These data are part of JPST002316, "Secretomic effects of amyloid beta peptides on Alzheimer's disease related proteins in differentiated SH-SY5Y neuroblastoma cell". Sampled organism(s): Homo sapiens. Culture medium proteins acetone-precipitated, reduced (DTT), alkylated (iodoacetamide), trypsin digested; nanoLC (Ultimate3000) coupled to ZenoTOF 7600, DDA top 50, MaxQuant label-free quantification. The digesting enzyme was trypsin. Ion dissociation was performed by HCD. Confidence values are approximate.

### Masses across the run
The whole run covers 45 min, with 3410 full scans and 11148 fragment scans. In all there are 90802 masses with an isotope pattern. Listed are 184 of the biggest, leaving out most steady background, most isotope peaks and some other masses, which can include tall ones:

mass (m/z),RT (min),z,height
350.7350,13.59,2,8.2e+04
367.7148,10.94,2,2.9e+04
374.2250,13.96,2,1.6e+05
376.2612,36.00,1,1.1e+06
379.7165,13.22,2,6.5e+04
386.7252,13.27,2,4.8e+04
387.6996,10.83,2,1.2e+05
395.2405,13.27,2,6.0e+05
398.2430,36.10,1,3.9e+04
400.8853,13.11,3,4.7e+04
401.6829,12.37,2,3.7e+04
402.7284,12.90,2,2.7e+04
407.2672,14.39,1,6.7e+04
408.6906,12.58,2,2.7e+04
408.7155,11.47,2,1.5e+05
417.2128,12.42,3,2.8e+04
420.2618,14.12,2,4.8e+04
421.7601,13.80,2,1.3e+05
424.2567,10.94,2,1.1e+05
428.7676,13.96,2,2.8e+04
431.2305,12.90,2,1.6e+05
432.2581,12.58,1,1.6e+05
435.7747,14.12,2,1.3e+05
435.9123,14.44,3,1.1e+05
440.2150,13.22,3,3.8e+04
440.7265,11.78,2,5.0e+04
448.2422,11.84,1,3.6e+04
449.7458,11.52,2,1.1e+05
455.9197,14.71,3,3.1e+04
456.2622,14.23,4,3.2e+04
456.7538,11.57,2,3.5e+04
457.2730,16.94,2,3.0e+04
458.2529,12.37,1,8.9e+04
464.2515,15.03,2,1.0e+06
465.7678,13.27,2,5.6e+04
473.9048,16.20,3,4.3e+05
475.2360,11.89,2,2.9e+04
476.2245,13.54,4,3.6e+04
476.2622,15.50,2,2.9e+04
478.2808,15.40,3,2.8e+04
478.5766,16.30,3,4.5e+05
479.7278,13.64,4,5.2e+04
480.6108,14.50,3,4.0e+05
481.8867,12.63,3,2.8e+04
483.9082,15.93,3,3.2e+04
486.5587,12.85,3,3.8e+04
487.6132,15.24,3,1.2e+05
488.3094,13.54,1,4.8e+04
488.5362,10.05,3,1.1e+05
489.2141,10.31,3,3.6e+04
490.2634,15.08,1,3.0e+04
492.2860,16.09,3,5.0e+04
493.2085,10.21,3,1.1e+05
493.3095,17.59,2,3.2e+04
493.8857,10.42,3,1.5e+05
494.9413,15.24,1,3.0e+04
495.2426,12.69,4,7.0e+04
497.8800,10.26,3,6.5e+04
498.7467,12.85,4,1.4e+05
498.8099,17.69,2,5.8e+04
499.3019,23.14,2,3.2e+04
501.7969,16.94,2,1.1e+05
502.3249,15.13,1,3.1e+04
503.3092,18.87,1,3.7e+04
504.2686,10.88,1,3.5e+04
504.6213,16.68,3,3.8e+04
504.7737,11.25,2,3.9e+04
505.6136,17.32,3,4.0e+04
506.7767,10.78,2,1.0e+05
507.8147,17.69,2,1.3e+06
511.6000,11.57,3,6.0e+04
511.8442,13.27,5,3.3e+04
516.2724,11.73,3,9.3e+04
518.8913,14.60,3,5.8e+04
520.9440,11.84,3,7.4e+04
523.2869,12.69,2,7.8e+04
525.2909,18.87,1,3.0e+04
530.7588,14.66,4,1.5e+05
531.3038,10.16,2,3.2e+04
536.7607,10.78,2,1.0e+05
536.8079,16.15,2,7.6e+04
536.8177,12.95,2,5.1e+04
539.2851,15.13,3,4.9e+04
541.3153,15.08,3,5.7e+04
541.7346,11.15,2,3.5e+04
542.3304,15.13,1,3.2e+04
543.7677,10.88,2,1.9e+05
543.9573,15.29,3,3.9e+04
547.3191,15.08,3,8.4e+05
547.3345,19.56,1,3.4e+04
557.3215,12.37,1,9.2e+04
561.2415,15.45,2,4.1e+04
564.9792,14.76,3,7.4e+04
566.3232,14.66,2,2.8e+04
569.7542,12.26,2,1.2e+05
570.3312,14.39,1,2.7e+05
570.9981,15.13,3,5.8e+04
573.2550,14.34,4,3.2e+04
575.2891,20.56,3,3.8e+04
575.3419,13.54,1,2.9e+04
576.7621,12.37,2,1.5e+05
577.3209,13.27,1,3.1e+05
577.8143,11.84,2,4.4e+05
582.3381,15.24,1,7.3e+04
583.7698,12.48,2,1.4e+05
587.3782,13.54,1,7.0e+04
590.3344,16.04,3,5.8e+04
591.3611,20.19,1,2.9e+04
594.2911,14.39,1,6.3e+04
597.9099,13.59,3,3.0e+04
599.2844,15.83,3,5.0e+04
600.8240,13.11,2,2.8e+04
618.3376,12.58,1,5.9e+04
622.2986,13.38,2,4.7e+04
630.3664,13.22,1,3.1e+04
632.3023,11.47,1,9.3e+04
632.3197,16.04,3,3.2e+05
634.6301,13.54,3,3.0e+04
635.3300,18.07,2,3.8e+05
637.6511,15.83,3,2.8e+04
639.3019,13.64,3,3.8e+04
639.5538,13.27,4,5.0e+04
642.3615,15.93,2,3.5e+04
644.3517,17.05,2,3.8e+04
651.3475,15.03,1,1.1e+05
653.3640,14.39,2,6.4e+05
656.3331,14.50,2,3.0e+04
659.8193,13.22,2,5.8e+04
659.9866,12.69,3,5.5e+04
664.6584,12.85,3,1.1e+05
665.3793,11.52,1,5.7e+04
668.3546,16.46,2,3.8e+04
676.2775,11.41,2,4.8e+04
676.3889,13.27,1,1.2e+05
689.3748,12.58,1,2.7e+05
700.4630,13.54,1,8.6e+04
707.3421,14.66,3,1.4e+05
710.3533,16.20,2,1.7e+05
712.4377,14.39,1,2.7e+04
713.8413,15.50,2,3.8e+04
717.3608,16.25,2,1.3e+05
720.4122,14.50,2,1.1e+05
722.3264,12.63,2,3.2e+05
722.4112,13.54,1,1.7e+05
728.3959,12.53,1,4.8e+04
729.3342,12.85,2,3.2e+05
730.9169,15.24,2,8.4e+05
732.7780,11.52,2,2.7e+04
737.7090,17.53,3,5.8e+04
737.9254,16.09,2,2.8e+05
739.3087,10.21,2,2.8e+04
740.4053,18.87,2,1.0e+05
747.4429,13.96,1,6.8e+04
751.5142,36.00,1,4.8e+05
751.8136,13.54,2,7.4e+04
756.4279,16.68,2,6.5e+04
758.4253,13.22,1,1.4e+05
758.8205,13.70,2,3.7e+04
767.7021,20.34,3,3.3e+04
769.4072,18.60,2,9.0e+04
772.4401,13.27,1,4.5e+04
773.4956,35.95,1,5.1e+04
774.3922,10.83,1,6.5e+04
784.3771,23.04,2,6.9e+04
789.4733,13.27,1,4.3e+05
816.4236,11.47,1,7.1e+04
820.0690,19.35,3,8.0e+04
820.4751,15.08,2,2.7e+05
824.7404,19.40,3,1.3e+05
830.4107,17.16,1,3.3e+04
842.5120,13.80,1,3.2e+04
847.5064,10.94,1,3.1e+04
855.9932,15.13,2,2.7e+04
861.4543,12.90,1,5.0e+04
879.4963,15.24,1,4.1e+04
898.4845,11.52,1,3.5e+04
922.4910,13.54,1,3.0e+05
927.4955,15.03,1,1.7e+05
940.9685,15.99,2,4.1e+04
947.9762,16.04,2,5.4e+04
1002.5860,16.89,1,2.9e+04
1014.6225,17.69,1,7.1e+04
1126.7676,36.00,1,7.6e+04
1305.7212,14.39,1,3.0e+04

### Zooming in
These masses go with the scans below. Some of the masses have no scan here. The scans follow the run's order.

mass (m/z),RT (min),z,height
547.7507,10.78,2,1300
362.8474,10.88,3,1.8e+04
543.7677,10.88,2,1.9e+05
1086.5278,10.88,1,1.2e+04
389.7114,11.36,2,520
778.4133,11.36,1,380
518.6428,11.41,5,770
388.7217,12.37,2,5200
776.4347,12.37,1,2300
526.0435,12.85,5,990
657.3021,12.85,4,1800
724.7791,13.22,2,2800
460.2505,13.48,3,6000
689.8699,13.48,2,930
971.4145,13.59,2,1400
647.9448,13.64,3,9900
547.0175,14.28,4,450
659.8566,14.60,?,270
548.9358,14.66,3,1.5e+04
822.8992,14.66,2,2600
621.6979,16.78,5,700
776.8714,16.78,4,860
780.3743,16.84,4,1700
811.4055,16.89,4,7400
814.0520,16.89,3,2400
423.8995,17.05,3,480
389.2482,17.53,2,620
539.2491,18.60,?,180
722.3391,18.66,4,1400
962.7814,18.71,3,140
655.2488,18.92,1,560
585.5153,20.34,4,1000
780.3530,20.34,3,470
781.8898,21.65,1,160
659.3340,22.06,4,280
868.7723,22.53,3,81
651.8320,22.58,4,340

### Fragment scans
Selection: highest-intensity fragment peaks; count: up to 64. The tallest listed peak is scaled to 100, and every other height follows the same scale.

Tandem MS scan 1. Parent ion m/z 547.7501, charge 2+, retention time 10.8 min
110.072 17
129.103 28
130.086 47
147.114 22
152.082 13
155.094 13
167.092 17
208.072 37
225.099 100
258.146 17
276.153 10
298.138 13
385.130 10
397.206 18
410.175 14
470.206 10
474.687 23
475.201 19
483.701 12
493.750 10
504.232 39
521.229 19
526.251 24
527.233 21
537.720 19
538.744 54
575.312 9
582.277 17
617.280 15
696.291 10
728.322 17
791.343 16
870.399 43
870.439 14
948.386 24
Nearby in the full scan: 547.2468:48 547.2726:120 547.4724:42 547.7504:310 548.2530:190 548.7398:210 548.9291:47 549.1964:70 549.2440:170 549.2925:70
Fragment matches: y1+ +K at 147.11; y2+ +E(na) at 298.14; y3+ +V at 397.21; y4+ +E at 526.25; y7+ +C(cam)IA at 870.40; y8++ +H at 504.23; b2+ +SH at 225.10; b3+ +C(cam) at 385.13; b8+ at 948.39; y1-H2O+ at 129.10; y1-NH3+ at 130.09; parent-H2O++ at 538.74; immonium H at 110.07
Match: SHC(cam)IAEVEK, carrying a sodium ion in place of a proton (+21.982 Da) at an undetermined site, probability 90%

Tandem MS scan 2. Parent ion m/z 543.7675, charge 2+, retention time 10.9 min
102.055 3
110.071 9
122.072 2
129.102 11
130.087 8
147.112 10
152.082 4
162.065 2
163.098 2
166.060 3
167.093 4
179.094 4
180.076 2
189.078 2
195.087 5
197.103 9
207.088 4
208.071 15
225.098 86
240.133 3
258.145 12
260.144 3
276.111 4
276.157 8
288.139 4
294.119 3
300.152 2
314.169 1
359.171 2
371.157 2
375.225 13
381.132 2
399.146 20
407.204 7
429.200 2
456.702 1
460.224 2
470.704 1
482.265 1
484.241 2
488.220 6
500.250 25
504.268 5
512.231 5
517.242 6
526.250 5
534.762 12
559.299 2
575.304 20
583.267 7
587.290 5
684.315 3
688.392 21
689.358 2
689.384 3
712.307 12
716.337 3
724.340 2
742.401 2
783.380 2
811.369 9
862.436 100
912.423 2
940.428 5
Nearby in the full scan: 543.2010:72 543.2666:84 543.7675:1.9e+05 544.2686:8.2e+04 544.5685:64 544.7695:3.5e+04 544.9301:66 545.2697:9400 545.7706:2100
Compared with scan 1, this peptide measures about 7.97 Da lighter. Shared peaks include that scan's b2+ and y1+. Moved by the same mass, divided by the ion's charge: that scan's b8+ to 940.43, y7+ to 862.44, y8++ to 500.25.
Fragment matches: y1+ +K at 147.11; y2+ +E at 276.16; y3+ +V at 375.23; y4+ +E at 504.27; y5+ +A at 575.30; y6+ +I at 688.39; y7+ +C(pam) at 862.44; y8++ +H at 500.25; b2+ +SH at 225.10; b3+ +C(pam) at 399.15; b4+ +I at 512.23; b5+ +A at 583.27; b6+ +E at 712.31; b7+ +V at 811.37; b8+ +E at 940.43; y1-H2O+ at 129.10; y1-NH3+ at 130.09; y2-H2O+ at 258.15; b2-H2O+ at 207.09; b3-H2O+ at 381.13; a2+ at 197.10; a6+ at 684.32; a7+ at 783.38; a8+ at 912.42; parent-H2O++ at 534.76; C(pam)I-CO internal at 260.14; C(pam)I internal at 288.14; IAE internal at 314.17; AEVE internal at 429.20; C(pam)IAE internal at 488.22; immonium E at 102.06; immonium H at 110.07
Match: SHC(pam)IAEVEK, probability 90%

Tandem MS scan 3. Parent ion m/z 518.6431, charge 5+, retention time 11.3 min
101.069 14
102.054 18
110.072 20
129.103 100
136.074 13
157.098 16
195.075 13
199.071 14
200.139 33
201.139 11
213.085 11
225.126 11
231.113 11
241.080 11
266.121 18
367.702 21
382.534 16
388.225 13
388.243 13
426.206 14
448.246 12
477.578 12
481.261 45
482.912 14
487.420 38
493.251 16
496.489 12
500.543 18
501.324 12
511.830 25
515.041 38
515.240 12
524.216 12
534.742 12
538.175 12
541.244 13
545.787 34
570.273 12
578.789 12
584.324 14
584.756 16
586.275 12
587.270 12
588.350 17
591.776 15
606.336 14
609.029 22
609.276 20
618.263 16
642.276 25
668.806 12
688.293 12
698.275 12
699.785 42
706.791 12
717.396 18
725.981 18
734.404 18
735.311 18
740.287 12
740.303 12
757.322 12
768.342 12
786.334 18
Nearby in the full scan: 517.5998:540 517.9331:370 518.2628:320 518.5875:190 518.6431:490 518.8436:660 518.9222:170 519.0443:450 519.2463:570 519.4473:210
Fragment matches: y4+ at 515.24; y5+ +A at 586.28; y10++ at 584.76; y11++ +D at 642.28; y12++ +D at 699.79; y13+++ +T at 500.54; b8+ at 734.40; b8++ at 367.70; b10++ +VQ at 481.26; b11++ +E at 545.79; y1-H2O+ at 129.10; a2+ at 101.07; a3+ at 200.14; parent-H2O^5 at 515.04; immonium E at 102.05; immonium H at 110.07
Match: AGVLQGHAVQETDDTSHQEAAC(cam)HK, probability 80%

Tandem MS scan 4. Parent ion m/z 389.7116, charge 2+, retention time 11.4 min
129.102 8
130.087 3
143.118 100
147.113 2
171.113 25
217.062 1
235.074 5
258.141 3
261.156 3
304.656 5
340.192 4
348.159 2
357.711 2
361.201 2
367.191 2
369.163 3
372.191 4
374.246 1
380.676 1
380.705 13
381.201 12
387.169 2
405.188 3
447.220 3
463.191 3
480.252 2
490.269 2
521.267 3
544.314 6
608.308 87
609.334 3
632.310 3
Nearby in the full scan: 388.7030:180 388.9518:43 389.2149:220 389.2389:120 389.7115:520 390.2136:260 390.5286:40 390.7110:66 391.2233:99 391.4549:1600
Fragment matches: y1+ +K at 147.11; y2+ +N at 261.16; y3+ +L at 374.25; y4+ +M(ox) at 521.27; y5+ +S at 608.31; y5++ at 304.66; y6++ +I at 361.20; b2+ +GI at 171.11; b3+ +S at 258.14; b4+ +M(ox) at 405.19; b6+ +LN at 632.31; y1-H2O+ at 129.10; y1-NH3+ at 130.09; y5-CH4SO+ at 544.31; b4-H2O+ at 387.17; a2+ at 143.12; parent-CH4SO++ at 357.71; parent-H2O++ at 380.71; parent-NH3++ at 381.20; SM(ox) internal at 235.07; ISM(ox) internal at 348.16
Match: GISM(ox)LNK, probability 99%

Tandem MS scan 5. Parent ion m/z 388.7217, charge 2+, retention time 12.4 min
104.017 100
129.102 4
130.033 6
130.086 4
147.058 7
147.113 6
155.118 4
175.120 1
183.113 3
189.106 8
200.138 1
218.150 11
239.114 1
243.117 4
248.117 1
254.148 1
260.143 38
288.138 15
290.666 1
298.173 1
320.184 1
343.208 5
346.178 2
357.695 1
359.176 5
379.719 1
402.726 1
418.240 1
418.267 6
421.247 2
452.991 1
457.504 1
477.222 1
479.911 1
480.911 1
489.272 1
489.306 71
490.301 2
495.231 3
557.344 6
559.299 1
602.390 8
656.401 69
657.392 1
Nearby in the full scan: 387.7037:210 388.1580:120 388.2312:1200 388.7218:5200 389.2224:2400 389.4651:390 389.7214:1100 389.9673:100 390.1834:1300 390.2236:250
Fragment matches: y1+ +K at 147.11; y2+ +A at 218.15; y4+ +SI at 418.27; y5+ +A at 489.31; y6+ +L at 602.39; b2+ +C(pam)L at 288.14; b3+ +A at 359.18; y1-H2O+ at 129.10; y1-NH3+ at 130.09; y2-H2O+ at 200.14; a1+ at 147.06; a2+ at 260.14; parent-H2O++ at 379.72
Match: C(pam)LASIAK, probability 90%

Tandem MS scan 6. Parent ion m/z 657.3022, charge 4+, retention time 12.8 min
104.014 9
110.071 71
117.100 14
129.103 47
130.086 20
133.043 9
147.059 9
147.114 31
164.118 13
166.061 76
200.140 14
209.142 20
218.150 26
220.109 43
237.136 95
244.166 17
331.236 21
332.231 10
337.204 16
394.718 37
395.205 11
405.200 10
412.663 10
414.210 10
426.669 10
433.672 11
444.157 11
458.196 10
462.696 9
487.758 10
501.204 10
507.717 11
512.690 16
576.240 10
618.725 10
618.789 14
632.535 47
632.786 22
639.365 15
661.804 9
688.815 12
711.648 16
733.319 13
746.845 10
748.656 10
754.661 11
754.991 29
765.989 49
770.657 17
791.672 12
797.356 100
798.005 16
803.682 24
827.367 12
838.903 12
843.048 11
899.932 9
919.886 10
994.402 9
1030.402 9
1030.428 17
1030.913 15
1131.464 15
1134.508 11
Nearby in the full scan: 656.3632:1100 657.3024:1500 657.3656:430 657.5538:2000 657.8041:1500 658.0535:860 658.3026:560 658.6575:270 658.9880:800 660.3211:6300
Fragment matches: y1+ +K at 147.11; y2+ +A at 218.15; y3+ +L at 331.24; y6++ +RAD at 337.20; y7++ +D at 394.72; y9++ +AD at 487.76; y10+ +C(cam) at 1134.51; y12++ +LE at 688.82; y16++ at 899.93; y19++ +E(me)C(cam)C(cam) at 1131.46; y19+++ at 754.66; y20+++ +K at 797.36; y21+++ +H at 843.05; y21++++ at 632.54; b2+ +VH at 237.14; b12++ at 746.85; b15++ +C(cam)AD at 919.89; b19+++ at 765.99; b20+++ +L at 803.68; b21+++ +A at 827.37; y1-H2O+ at 129.10; y1-NH3+ at 130.09; y2-H2O+ at 200.14; a2+ at 209.14; immonium H at 110.07; immonium C(cam) at 133.04; y21++++ 13C at 632.79
Match: VHKE(me)C(cam)C(cam)HGDLLEC(cam)ADDRADLAK, probability 40%; VHK(me)EC(cam)C(cam)HGDLLEC(cam)ADDRADLAK, probability 20%; VHKEC(cam)C(cam)HGDLLE(me)C(cam)ADDRADLAK, probability 15%; VHKEC(cam)C(cam)HGD(me)LLEC(cam)ADDRADLAK, probability 10%
The doubt is over which residue is modified.

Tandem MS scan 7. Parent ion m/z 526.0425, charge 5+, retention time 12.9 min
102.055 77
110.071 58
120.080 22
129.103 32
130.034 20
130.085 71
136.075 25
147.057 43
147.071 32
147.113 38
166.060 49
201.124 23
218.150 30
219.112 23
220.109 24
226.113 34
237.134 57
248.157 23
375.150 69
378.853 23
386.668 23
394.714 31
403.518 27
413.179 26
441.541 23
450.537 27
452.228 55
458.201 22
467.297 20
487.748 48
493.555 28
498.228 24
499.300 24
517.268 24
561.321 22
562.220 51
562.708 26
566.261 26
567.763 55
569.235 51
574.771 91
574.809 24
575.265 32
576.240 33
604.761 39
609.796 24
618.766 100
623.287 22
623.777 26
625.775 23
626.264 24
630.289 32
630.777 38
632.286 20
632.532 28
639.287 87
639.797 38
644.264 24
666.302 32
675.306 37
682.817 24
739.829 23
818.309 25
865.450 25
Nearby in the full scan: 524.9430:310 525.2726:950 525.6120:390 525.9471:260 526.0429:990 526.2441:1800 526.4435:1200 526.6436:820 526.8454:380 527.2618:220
Fragment matches: y1+ +K at 147.11; y2+ +A at 218.15; y7++ at 394.71; y8++ +D at 452.23; y9++ +A at 487.75; y10++ +C(pam) at 574.77; y11++ +E at 639.29; b2+ +VH at 237.13; b9++ at 562.22; b9+++ at 375.15; b10++ +L at 618.77; b11++ +L at 675.31; b11+++ at 450.54; b12++ +E at 739.83; b12+++ at 493.56; y1-H2O+ at 129.10; y1-NH3+ at 130.09; y2-NH3+ at 201.12; y10-NH3++ at 566.26; y11-H2O++ at 630.29; y11-NH3++ at 630.78; b11-H2O++ at 666.30; ADDR internal at 458.20; immonium E at 102.06; immonium H at 110.07
Match: VHKEC(cam)C(cam)HGDLLEC(pam)ADDRADLAK, probability 40%

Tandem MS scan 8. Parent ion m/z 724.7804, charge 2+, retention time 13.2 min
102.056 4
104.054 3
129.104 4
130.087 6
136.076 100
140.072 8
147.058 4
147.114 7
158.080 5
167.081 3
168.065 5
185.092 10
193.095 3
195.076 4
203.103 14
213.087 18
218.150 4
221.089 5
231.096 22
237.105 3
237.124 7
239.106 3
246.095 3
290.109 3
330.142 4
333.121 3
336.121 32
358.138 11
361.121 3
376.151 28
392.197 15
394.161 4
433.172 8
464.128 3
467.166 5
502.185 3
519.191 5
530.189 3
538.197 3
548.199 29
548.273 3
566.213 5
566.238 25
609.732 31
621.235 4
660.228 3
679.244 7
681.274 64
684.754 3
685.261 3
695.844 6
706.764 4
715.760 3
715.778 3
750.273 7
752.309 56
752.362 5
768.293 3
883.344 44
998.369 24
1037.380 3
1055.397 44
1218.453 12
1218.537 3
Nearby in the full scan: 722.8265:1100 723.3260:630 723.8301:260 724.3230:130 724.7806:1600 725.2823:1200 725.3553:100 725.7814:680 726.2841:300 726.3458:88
Fragment matches: y1+ +K at 147.11; y2+ +A at 218.15; y3+ +C(pam) at 392.20; y8+ at 998.37; y9+ +G at 1055.40; y10+ +Y at 1218.45; y10++ at 609.73; b2+ +ET at 231.10; b3+ +Y at 394.16; y1-H2O+ at 129.10; y1-NH3+ at 130.09; y9-H2O+ at 1037.38; y9-H2O++ at 519.19; b2-H2O+ at 213.09; b3-H2O+ at 376.15; b4-H2O+ at 433.17; a1+ at 102.06; a2+ at 203.10; parent-H2O++ at 715.78; immonium M at 104.05; immonium Y at 136.08
Match: ETYGEMADC(cam)C(pam)AK, probability 90%

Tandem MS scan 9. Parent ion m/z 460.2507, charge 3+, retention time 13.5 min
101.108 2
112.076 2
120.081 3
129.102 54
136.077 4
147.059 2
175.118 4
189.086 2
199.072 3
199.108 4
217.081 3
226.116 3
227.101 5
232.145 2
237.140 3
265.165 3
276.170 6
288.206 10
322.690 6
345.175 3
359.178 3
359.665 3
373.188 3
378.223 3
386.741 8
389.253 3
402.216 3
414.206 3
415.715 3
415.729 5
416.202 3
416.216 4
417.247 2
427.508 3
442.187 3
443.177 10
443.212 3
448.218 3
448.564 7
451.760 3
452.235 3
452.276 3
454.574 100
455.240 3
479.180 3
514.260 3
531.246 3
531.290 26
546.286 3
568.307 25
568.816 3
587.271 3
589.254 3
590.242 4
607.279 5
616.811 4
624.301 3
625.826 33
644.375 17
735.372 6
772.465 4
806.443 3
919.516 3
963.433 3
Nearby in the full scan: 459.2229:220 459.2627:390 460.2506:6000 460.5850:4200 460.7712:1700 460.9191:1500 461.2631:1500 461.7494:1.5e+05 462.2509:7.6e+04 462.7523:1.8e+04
Fragment matches: y1+ +R at 175.12; y2+ +L at 288.21; y3+ +E at 417.25; y4+ +N at 531.29; y5+ +L at 644.38; y5++ at 322.69; y6+ +K at 772.47; y6++ at 386.74; y9++ +TDF at 568.31; y10++ +D at 625.83; b3+ +KDT at 345.18; b5+ +DF at 607.28; b6+ +K at 735.37; y4-NH3+ at 514.26; y6-NH3++ at 378.22; y7-NH3++ at 451.76; y10-H2O++ at 616.81; b2-H2O+ at 226.12; b2-NH3+ at 227.10; b4-H2O+ at 442.19; b4-NH3+ at 443.18; b5-H2O+ at 589.25; b5-NH3+ at 590.24; b6-H2O++ at 359.18; b7-H2O++ at 415.73; b7-NH3++ at 416.22; a1+ at 101.11; parent-NH3+++ at 454.57; DT-CO internal at 189.09; DT-H2O internal at 199.07; DT internal at 217.08; FK internal at 276.17; FKL internal at 389.25; DTDF internal at 479.18; immonium F at 120.08
Match: KDTDFKLNELR, probability 99%

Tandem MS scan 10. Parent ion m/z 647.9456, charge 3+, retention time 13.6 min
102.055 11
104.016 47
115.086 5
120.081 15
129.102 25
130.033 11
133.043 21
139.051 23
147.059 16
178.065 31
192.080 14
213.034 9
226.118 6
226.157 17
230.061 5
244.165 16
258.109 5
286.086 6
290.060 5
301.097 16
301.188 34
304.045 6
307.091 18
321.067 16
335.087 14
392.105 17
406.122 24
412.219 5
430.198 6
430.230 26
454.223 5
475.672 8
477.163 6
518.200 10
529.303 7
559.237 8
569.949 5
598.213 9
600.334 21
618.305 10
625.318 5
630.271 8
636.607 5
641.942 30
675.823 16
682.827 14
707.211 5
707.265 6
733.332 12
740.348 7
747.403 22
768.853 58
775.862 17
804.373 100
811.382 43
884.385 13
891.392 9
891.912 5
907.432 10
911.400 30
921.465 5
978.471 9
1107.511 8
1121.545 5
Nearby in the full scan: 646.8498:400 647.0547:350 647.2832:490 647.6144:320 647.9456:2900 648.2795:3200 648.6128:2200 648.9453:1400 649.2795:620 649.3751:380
Fragment matches: y2+ +PK at 244.17; y3+ +G at 301.19; y4+ +E at 430.23; y5+ +V at 529.30; y6+ +A at 600.33; y7+ +F at 747.40; y8+ +C(cam) at 907.43; y8++ at 454.22; y9+ +A at 978.47; y10+ +E at 1107.51; y11++ +K at 618.31; y12++ +D at 675.82; y13++ +D at 733.33; y14++ +A at 768.85; y15++ +A at 804.37; y16++ +C(pam) at 891.39; b2+ +C(cam)C(pam) at 335.09; b3+ +A at 406.12; b4+ +A at 477.16; b6+ +DD at 707.21; b9++ +KEA at 518.20; b10++ +C(cam) at 598.21; b12++ +FA at 707.27; y1-H2O+ at 129.10; y2-H2O+ at 226.16; y4-H2O+ at 412.22; a1+ at 133.04; a2+ at 307.09; parent-H2O+++ at 641.94; AAD internal at 258.11; immonium E at 102.06; immonium F at 120.08
Match: C(cam)C(pam)AADDKEAC(cam)FAVEGPK, probability 90%

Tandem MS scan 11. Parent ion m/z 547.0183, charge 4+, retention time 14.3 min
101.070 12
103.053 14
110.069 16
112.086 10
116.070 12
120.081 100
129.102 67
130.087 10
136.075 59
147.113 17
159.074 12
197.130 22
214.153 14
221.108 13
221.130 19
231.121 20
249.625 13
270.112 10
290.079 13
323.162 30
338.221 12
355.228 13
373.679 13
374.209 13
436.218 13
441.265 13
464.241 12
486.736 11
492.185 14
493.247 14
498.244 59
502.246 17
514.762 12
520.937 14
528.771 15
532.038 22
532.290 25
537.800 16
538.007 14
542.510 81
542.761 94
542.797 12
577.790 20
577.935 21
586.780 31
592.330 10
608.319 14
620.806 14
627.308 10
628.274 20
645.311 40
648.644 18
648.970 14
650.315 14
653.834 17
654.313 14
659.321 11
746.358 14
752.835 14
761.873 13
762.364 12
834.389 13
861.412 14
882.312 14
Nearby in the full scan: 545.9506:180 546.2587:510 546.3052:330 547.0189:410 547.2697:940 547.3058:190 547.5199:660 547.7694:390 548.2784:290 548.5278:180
Fragment matches: y4+ at 498.24; y4++ at 249.63; y5+ +F at 645.31; y5++ at 323.16; y6+ +T at 746.36; y6++ at 373.68; y11++ at 628.27; y14++ +KHF at 834.39; y16+++ +LY at 648.64; y16++++ at 486.74; b3+ +QLL at 355.23; y5-H2O+ at 627.31; b8-NH3++ at 514.76; b10-NH3++ at 586.78; b13-H2O++ at 761.87; b13-NH3++ at 762.36; a1+ at 101.07; a2+ at 214.15; parent-H2O++++ at 542.51; parent-NH3++++ at 542.76; immonium H at 110.07; immonium R-NH3 at 112.09; immonium F at 120.08; immonium Y at 136.08
Match: QLLYKHFDGSYSTFGEHR, probability 90%

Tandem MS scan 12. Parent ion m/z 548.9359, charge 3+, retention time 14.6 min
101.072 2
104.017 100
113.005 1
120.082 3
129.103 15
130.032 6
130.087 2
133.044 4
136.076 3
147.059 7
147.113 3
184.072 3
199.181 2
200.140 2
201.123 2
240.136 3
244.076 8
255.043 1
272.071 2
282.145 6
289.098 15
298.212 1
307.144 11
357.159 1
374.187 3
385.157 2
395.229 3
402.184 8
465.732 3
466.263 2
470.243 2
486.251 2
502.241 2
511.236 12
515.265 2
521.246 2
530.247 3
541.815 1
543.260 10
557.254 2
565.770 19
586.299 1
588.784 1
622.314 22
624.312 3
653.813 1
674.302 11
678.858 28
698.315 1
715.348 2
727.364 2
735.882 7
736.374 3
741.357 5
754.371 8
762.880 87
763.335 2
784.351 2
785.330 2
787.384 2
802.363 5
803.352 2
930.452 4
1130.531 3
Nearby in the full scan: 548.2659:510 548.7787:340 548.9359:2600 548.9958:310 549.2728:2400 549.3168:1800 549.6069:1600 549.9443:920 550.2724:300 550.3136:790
Fragment matches: y1+ +K at 147.11; y2+ +C(cam) at 307.14; y4+ +GF at 511.24; y5+ +Y at 674.30; y6+ +Q at 802.36; y7+ +K at 930.45; y7++ at 465.73; y8++ +E at 530.25; y9+ +A at 1130.53; y9++ at 565.77; y10++ +L at 622.31; y11++ +L at 678.86; y12++ +N at 735.88; b2+ +C(pam)N at 289.10; b3+ +L at 402.18; b4+ +L at 515.27; b5+ +A at 586.30; b6+ +E at 715.35; b8++ +KQ at 486.25; y1-H2O+ at 129.10; y1-NH3+ at 130.09; y6-NH3+ at 785.33; y8-H2O++ at 521.25; y9-NH3++ at 557.25; y12-NH3++ at 727.36; b2-NH3+ at 272.07; b3-NH3+ at 385.16; b6-NH3+ at 698.32; a1+ at 147.06; a3+ at 374.19; parent-NH3+++ at 543.26; LLA internal at 298.21; immonium Q at 101.07; immonium F at 120.08; immonium C(cam) at 133.04; immonium Y at 136.08
Match: C(pam)NLLAEKQYGFC(cam)K, probability 90%

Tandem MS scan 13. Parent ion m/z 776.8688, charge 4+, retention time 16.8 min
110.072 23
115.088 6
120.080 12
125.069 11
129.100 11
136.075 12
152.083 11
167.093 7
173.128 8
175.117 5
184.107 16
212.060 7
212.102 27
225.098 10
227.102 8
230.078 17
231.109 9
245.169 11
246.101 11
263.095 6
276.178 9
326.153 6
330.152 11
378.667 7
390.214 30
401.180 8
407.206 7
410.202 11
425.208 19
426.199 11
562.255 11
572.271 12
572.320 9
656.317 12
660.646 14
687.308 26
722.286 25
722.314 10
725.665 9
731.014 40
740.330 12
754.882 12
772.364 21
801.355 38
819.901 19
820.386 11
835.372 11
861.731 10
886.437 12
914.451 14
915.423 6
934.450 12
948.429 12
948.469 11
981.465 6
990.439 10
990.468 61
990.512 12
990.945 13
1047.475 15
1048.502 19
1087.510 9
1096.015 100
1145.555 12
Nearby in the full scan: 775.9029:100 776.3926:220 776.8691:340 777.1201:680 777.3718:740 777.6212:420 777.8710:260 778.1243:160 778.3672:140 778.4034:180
Fragment matches: y1+ +R at 175.12; y3+ +NT at 390.21; y5+ +GD at 562.26; y6+ +C(cam) at 722.29; y7+ +L at 835.37; y8+ +L at 948.47; y13++ at 819.90; y16++ +PED at 990.47; y16+++ at 660.65; y17++ +N at 1047.48; y18++ +P at 1096.02; y18+++ at 731.01; b2+ +HS at 225.10; b4+ +TV at 425.21; b6+ +FD at 687.31; b7+ +N at 801.36; b7++ at 401.18; b8+ +L at 914.45; y16-H2O++ at 981.47; y18-NH3++ at 1087.51; b4-H2O+ at 407.21; a8+ at 886.44; parent-H2O++++ at 772.36; PN-CO internal at 184.11; PN internal at 212.10; PE internal at 227.10; DN internal at 230.08; immonium H at 110.07; immonium F at 120.08; immonium Y at 136.08
Match: HSTVFDNLPNPEDRKNYELLC(cam)GDNTR, probability 99%

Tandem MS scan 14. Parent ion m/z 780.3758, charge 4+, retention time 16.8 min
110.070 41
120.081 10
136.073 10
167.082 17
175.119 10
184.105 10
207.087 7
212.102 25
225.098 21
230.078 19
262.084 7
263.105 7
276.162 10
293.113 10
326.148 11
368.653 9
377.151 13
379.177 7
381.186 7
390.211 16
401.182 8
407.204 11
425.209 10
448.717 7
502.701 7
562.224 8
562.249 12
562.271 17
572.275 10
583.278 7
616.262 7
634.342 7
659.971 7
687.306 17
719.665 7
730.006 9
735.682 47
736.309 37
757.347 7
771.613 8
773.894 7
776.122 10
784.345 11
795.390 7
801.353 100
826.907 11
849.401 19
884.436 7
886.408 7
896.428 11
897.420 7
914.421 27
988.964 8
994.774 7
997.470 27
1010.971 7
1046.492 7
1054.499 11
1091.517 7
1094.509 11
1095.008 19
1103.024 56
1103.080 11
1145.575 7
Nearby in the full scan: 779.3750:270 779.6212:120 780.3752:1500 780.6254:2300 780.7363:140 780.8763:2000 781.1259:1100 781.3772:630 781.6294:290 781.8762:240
Fragment matches: nothing assigned
Match: none found

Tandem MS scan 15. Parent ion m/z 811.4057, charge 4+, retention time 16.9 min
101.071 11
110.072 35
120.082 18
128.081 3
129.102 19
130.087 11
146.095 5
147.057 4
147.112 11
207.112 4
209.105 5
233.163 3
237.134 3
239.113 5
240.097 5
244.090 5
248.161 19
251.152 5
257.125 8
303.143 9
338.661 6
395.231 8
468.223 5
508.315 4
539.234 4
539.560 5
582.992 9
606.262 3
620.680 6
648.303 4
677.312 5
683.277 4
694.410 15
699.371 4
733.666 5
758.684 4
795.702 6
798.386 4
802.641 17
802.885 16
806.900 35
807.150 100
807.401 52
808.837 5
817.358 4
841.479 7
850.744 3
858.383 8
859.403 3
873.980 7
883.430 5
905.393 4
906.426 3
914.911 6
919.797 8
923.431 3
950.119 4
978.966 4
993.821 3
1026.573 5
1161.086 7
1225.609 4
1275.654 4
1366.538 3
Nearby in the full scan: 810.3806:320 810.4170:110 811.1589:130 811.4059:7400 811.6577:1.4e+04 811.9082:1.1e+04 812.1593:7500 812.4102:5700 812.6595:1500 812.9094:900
Fragment matches: nothing assigned
Match: unknown

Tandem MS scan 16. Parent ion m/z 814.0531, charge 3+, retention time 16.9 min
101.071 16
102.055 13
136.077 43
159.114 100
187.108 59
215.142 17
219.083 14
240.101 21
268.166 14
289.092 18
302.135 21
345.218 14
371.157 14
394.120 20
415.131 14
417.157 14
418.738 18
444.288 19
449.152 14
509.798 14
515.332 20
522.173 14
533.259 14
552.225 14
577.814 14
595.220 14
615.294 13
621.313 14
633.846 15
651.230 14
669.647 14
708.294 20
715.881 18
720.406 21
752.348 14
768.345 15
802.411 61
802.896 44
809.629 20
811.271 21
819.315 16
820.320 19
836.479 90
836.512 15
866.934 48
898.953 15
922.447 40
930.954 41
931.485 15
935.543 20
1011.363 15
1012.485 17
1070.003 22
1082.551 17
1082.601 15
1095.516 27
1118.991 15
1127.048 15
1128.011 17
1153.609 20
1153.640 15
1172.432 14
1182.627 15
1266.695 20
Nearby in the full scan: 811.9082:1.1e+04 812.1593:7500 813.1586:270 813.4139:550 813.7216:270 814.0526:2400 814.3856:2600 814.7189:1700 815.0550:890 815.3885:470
Fragment matches: y3+ +VAR at 345.22; y4+ +V at 444.29; y5+ +A at 515.33; y8+ +PSH at 836.48; y8++ at 418.74; y9+ +V at 935.54; y11+ +AM(ox) at 1153.61; y12+ +L at 1266.70; y12++ at 633.85; y14++ +C(pam)Y at 802.41; y15++ +E at 866.93; y16++ +Q at 930.95; y17++ +Y at 1012.49; y18++ +D at 1070.00; b2+ +SV at 187.11; b3+ +D at 302.14; b4+ +D at 417.16; b6+ +YQ at 708.29; b8+ +EC(pam) at 1011.36; y16-CH4SO++ at 898.95; y16-NH3++ at 922.45; y19-NH3++ at 1118.99; b7-H2O+ at 819.32; a2+ at 159.11; YQEC(pam) internal at 595.22; immonium Q at 101.07; immonium E at 102.06; immonium Y at 136.08
Match: SVDDYQEC(pam)YLAM(ox)VPSHAVVAR, probability 90%

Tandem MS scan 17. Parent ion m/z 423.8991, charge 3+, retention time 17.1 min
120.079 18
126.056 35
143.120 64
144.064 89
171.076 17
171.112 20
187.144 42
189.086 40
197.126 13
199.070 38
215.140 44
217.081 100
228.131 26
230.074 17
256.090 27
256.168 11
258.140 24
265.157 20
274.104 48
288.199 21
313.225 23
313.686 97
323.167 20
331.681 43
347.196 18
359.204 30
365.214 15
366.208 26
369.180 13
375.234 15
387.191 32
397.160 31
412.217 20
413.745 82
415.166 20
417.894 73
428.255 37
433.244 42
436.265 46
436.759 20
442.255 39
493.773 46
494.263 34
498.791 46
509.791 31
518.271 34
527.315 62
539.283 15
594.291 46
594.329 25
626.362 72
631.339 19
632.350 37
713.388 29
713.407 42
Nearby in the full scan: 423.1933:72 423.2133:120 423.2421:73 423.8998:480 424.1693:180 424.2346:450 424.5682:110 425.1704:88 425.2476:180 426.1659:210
Fragment matches: nothing assigned
Match: unidentified

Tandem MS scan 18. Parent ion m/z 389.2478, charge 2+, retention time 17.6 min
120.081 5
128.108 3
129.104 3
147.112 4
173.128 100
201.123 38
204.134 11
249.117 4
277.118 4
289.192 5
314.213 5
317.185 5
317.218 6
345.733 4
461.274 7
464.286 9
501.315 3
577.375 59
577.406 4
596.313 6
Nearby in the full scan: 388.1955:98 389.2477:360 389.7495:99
Fragment matches: y1+ +K at 147.11; y2+ +G at 204.13; y3+ +L at 317.22; y4+ +F at 464.29; y5+ +I at 577.38; y5++ at 289.19; y6++ +I at 345.73; b2+ +SI at 201.12; b3+ +I at 314.21; b4+ +F at 461.27; y1-H2O+ at 129.10; a2+ at 173.13; immonium F at 120.08
Match: SIIFLGK, probability 85%; SILFLGK, probability 15%
The I/L forms fit the peaks equally well.

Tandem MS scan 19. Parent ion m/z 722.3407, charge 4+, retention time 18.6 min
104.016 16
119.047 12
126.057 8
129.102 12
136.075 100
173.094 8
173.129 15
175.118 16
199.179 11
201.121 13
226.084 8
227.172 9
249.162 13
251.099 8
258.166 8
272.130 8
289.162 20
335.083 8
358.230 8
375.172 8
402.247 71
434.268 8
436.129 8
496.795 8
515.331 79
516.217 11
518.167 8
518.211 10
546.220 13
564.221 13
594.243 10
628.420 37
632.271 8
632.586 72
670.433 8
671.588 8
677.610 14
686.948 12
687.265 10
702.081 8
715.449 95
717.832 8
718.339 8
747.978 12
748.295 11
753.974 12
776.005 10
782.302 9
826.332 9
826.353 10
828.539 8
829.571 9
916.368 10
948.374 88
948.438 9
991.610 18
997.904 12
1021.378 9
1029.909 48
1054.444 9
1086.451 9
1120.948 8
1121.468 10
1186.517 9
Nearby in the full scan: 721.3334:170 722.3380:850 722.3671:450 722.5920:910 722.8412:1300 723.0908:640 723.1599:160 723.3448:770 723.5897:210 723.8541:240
Fragment matches: y1+ +R at 175.12; y2+ +N at 289.16; y3+ +L at 402.25; y4+ +I at 515.33; y4++ at 258.17; y5+ +L at 628.42; y6+ +S at 715.45; y6++ at 358.23; y7+ +L at 828.54; y8+ +Y at 991.61; b2+ +C(pam)C(cam) at 335.08; b3+ +T at 436.13; b4+ +K at 564.22; b13++ at 826.33; b14+++ +E at 594.24; b15++ +D at 948.37; b15+++ at 632.59; b16++ +Y at 1029.91; b16+++ at 686.95; b17++ +L at 1086.45; b19++ +SL at 1186.52; b4-H2O+ at 546.22; b16-NH3++ at 1021.38; b18-H2O++ at 1120.95; b18-NH3++ at 1121.47; parent-H2O++++ at 717.83; immonium Y at 136.08
Match: C(pam)C(cam)TKPESERMPC(cam)TEDYLSLILNR, probability 90%

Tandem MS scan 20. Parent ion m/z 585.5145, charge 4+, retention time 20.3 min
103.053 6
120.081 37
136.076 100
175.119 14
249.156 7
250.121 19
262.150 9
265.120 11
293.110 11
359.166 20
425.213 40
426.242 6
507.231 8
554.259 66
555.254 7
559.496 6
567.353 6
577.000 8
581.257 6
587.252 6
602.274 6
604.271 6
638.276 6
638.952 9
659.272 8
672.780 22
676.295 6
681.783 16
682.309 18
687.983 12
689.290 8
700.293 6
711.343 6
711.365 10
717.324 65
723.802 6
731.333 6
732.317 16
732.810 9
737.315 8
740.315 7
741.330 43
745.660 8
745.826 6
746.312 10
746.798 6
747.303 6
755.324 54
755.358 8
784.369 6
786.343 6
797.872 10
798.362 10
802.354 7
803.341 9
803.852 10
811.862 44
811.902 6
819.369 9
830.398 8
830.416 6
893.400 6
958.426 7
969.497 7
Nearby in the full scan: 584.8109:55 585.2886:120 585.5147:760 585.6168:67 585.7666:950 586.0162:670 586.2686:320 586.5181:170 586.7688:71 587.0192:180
Fragment matches: y1+ +R at 175.12; y2+ +S at 262.15; y3+ +Y at 425.21; y4+ +E at 554.26; y5+ +Y at 717.32; y5++ at 359.17; y6+ +L at 830.40; y13++ at 803.34; y15+++ +AK at 602.27; y17+++ +QE at 687.98; b11++ at 638.28; b12++ +S at 681.78; b13++ +F at 755.32; b14++ +L at 811.86; b15++ +Y at 893.40; y5-NH3+ at 700.29; y16-H2O++ at 958.43; b12-H2O++ at 672.78; b13-H2O++ at 746.31; b13-NH3++ at 746.80; a2+ at 250.12; parent-NH3++++ at 581.26; immonium F at 120.08; immonium Y at 136.08; b13-NH3++ 13C at 747.30
Match: NYQEAKDAFLGSFLYEYSR and a calcium ion in place of two protons (+37.947 Da), position not fixed by the fragments, probability 90%

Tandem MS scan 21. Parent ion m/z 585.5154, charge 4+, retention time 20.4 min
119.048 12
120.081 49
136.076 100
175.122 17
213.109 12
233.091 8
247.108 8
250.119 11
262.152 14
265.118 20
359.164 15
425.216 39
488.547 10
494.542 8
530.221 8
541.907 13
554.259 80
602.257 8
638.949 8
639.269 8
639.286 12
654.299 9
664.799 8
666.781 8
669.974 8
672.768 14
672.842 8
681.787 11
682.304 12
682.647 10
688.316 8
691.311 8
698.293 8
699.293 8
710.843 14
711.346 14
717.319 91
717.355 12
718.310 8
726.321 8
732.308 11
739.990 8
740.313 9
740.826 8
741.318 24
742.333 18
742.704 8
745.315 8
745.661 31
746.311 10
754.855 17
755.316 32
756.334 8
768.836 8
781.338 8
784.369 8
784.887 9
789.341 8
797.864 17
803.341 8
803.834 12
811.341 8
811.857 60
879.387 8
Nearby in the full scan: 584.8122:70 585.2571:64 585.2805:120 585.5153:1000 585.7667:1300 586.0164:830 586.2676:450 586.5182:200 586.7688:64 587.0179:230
Same precursor as scan 20 and at about the same time. A modification may sit on another residue here, which would move the fragments between the two sites. Recurring here: that scan's b13++, b14++, y1+, y2+, y3+, y4+, y5+ and y5++.
Fragment matches: y1+ +R at 175.12; y2+ +S at 262.15; y3+ +Y at 425.22; y3++ at 213.11; y4+ +E at 554.26; y5+ +Y at 717.32; y5++ at 359.16; y13++ at 784.37; y18+++ at 742.33; b12++ at 681.79; b13++ +F at 755.32; b14++ +L at 811.86; b12-H2O++ at 672.77; b13-H2O++ at 746.31; b14-NH3++ at 803.34; a2+ at 250.12; immonium F at 120.08; immonium Y at 136.08
Match: NYQEAKDAFLGSFLYEYSR with a calcium ion in place of two protons (+37.947 Da) (unlocalised), probability 90%

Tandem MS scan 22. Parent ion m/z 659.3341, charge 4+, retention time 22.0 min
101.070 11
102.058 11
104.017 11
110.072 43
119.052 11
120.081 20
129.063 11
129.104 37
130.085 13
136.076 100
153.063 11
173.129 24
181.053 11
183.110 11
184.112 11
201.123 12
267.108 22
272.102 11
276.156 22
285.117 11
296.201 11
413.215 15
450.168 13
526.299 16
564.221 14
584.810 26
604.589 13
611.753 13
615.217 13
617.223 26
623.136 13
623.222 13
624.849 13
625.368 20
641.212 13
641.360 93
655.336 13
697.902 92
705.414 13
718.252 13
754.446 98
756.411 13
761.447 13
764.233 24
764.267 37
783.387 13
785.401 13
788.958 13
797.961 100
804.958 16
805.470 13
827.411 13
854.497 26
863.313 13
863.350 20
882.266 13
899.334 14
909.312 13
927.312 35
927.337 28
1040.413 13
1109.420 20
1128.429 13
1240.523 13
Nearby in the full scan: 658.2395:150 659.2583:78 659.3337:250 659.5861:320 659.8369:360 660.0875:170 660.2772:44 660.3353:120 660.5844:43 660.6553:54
Fragment matches: y2+ +EK at 276.16; y3+ +H at 413.22; y4+ +L at 526.30; y5+ +V at 625.37; y6+ +C(cam) at 785.40; y10++ at 641.36; y11++ +I at 697.90; y12++ +L at 754.45; y13++ +S at 797.96; y14++ +L at 854.50; b6+ at 764.27; b8+ +YL at 1040.41; b10+ +SL at 1240.52; y1-H2O+ at 129.10; y1-NH3+ at 130.09; y13-H2O++ at 788.96; b7-H2O+ at 909.31; b9-H2O+ at 1109.42; LS-CO internal at 173.13; LS internal at 201.12; HE internal at 267.11; PC(pam)TED internal at 617.22; immonium H at 110.07; immonium Y at 136.08
Match: M(ox)PC(pam)TEDYLSLILNRLC(cam)VLHEK, probability 70%

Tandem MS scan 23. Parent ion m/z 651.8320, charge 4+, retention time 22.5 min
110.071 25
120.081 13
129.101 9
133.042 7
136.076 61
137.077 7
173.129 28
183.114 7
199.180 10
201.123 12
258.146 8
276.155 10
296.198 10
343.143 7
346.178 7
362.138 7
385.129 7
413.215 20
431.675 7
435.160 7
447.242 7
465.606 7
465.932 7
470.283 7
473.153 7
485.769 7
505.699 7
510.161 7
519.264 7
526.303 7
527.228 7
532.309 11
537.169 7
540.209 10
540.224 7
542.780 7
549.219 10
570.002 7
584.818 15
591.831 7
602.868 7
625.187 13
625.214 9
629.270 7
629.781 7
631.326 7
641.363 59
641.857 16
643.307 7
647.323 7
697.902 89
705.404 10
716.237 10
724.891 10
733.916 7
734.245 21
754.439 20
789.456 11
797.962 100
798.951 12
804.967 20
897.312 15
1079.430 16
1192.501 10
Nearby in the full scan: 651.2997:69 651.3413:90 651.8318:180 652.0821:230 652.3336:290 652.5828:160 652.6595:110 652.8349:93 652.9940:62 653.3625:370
Fragment matches: y2+ +EK at 276.16; y3+ +H at 413.22; y4+ +L at 526.30; y9++ at 584.82; y10++ +L at 641.36; y11++ +I at 697.90; y11+++ at 465.61; y12++ +L at 754.44; y13++ +S at 797.96; y13+++ at 532.31; y14+++ +L at 570.00; b6+ at 734.25; b7+ +Y at 897.31; y1-H2O+ at 129.10; y2-H2O+ at 258.15; y13-NH3++ at 789.46; b6-H2O+ at 716.24; b9-H2O+ at 1079.43; b10-H2O+ at 1192.50; parent-H2O++++ at 647.32; LS-CO internal at 173.13; LS-H2O internal at 183.11; LS internal at 201.12; immonium H at 110.07; immonium C(cam) at 133.04; immonium Y at 136.08; immonium Y 13C at 137.08
Match: MPC(cam)TEDYLSLILNRLC(cam)VLHEK, probability 99%

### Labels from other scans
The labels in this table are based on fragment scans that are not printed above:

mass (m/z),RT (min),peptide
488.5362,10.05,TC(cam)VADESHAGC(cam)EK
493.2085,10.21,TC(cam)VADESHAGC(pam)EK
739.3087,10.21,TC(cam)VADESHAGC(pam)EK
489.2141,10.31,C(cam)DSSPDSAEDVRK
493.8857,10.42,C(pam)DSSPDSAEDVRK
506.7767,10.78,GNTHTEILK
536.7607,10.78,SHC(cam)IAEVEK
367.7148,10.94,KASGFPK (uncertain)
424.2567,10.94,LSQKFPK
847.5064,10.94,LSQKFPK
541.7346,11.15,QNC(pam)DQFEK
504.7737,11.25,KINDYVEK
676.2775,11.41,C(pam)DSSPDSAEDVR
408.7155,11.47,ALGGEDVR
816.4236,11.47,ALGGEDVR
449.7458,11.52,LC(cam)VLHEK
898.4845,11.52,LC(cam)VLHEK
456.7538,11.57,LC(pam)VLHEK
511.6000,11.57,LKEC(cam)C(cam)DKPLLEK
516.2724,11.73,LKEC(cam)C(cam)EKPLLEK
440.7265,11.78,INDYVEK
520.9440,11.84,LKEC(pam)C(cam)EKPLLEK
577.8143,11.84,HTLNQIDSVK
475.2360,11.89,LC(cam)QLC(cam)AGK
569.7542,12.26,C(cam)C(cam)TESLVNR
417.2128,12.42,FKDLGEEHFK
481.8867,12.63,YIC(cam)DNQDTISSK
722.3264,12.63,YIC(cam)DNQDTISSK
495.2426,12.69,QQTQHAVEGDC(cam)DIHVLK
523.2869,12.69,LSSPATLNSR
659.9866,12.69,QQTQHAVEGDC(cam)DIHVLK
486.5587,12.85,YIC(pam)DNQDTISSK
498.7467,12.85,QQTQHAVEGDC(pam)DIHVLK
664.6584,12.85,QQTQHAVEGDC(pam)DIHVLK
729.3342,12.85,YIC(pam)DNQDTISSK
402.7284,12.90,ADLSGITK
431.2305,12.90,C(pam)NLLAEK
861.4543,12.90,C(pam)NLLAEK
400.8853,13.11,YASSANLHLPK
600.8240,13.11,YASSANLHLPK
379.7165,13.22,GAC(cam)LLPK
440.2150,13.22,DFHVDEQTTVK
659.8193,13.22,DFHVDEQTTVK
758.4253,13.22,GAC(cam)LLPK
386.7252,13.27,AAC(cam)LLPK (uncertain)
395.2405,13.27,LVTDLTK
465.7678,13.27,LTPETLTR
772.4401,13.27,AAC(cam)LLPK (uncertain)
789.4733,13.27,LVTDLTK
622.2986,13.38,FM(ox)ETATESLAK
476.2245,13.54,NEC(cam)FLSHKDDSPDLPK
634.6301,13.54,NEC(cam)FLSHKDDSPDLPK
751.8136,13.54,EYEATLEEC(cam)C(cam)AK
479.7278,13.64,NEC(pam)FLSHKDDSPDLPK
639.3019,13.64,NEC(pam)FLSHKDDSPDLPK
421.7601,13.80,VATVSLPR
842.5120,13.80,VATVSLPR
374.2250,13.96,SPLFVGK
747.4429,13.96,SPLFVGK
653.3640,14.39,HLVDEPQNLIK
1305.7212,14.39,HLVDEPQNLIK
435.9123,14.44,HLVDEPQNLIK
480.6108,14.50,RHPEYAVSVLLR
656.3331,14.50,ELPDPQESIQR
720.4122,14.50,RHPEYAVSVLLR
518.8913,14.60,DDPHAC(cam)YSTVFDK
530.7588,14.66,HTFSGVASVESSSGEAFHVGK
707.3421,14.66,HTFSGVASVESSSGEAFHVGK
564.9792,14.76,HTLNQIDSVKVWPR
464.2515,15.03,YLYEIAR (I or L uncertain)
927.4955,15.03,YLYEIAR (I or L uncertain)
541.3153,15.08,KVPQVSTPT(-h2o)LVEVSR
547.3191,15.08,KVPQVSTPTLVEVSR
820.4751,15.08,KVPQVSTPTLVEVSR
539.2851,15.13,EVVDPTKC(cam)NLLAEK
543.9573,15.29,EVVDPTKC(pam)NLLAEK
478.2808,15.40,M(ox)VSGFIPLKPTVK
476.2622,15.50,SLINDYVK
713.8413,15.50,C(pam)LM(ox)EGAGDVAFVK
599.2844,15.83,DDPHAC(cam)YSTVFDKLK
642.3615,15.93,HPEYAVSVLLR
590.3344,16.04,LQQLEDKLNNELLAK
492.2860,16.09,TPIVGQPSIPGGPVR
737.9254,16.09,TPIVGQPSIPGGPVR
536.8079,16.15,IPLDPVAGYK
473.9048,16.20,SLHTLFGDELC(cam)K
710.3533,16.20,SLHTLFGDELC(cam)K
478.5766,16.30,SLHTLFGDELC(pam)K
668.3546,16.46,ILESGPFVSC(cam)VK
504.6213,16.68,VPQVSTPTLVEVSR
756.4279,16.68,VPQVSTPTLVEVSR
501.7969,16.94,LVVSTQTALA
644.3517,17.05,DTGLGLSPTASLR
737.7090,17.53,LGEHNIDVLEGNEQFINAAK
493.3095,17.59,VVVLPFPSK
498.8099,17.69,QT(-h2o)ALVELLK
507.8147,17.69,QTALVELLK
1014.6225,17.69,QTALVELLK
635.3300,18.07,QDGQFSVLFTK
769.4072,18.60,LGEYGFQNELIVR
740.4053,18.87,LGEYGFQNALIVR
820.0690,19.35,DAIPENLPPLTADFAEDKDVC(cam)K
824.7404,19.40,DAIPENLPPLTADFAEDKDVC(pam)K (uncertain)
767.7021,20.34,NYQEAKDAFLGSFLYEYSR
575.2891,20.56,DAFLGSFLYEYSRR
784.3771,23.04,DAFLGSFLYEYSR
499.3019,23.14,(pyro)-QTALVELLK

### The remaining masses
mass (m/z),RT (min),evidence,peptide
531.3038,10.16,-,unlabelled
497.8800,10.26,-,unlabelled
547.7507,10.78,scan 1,SHC(cam)IAEVEK with a sodium ion in place of a proton (+21.982 Da); the site is not settled
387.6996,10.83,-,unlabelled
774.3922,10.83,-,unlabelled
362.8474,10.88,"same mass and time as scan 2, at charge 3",SHC(pam)IAEVEK
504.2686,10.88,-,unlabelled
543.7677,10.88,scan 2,SHC(pam)IAEVEK
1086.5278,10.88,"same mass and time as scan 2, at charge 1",SHC(pam)IAEVEK
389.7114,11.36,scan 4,GISM(ox)LNK
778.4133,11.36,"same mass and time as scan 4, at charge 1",GISM(ox)LNK
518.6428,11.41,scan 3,AGVLQGHAVQETDDTSHQEAAC(cam)HK (uncertain)
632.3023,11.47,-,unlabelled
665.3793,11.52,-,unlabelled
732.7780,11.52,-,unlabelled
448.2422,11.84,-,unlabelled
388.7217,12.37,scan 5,C(pam)LASIAK
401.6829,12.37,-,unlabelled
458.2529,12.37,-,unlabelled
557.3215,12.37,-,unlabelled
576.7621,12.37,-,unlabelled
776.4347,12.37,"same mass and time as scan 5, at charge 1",C(pam)LASIAK
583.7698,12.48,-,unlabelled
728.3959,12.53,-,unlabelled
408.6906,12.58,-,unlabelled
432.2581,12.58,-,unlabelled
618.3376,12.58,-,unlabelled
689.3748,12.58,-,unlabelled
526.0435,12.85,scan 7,VHKEC(cam)C(cam)HGDLLEC(pam)ADDRADLAK (only a guess)
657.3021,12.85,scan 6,VHKE(me)C(cam)C(cam)HGDLLEC(cam)ADDRADLAK (site uncertain)
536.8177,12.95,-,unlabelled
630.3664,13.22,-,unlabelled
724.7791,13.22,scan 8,ETYGEMADC(cam)C(pam)AK
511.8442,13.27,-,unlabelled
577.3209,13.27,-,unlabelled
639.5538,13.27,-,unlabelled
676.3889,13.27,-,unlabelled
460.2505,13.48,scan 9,KDTDFKLNELR
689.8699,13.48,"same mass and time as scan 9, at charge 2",KDTDFKLNELR
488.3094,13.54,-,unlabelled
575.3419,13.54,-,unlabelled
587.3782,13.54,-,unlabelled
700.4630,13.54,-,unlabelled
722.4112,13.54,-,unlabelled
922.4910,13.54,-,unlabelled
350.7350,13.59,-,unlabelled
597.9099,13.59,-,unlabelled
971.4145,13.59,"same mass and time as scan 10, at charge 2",C(cam)C(pam)AADDKEAC(cam)FAVEGPK
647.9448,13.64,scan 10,C(cam)C(pam)AADDKEAC(cam)FAVEGPK
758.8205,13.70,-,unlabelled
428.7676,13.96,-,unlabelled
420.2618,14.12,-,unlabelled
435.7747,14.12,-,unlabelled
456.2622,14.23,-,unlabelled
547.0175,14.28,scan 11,QLLYKHFDGSYSTFGEHR
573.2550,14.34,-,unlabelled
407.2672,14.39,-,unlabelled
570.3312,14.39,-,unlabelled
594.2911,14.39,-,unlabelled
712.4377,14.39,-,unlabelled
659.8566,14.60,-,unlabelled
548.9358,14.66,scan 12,C(pam)NLLAEKQYGFC(cam)K
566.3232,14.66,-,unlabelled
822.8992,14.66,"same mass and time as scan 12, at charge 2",C(pam)NLLAEKQYGFC(cam)K
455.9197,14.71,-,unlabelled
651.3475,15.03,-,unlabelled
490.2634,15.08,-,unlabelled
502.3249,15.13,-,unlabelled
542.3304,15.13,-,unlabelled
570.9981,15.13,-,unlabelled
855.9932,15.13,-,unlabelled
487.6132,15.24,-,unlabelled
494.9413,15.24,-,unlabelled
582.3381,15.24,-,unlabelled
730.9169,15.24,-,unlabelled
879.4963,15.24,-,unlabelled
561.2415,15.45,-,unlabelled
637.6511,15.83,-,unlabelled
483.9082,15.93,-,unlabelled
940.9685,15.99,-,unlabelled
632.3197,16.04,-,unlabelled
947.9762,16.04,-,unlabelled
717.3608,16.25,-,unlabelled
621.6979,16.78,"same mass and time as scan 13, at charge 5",HSTVFDNLPNPEDRKNYELLC(cam)GDNTR
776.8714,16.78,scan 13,HSTVFDNLPNPEDRKNYELLC(cam)GDNTR
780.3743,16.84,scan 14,unlabelled
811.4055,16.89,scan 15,unlabelled
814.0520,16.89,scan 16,SVDDYQEC(pam)YLAM(ox)VPSHAVVAR
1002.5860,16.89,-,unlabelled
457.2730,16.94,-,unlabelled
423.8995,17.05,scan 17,unlabelled
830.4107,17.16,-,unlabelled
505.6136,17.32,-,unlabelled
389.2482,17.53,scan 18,SIIFLGK
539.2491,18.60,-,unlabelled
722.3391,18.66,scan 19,C(pam)C(cam)TKPESERMPC(cam)TEDYLSLILNR
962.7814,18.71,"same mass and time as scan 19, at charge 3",C(pam)C(cam)TKPESERMPC(cam)TEDYLSLILNR
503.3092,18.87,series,"likely a PEG-type polymer or detergent, in a series 44.026 Da apart in neutral mass"
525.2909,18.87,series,"likely a PEG-type polymer or detergent, in a series 44.026 Da apart in neutral mass"
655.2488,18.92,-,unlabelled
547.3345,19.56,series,"likely a PEG-type polymer or detergent, in a series 44.026 Da apart in neutral mass"
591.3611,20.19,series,"likely a PEG-type polymer or detergent, in a series 44.026 Da apart in neutral mass"
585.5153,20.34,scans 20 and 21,"NYQEAKDAFLGSFLYEYSR, carrying a calcium ion in place of two protons (+37.947 Da) at an undetermined site"
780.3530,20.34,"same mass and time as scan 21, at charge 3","NYQEAKDAFLGSFLYEYSR and a calcium ion in place of two protons (+37.947 Da), position not fixed by the fragments"
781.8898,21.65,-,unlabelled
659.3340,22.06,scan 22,M(ox)PC(pam)TEDYLSLILNRLC(cam)VLHEK (uncertain)
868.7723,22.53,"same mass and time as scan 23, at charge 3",MPC(cam)TEDYLSLILNRLC(cam)VLHEK
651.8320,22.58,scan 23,MPC(cam)TEDYLSLILNRLC(cam)VLHEK
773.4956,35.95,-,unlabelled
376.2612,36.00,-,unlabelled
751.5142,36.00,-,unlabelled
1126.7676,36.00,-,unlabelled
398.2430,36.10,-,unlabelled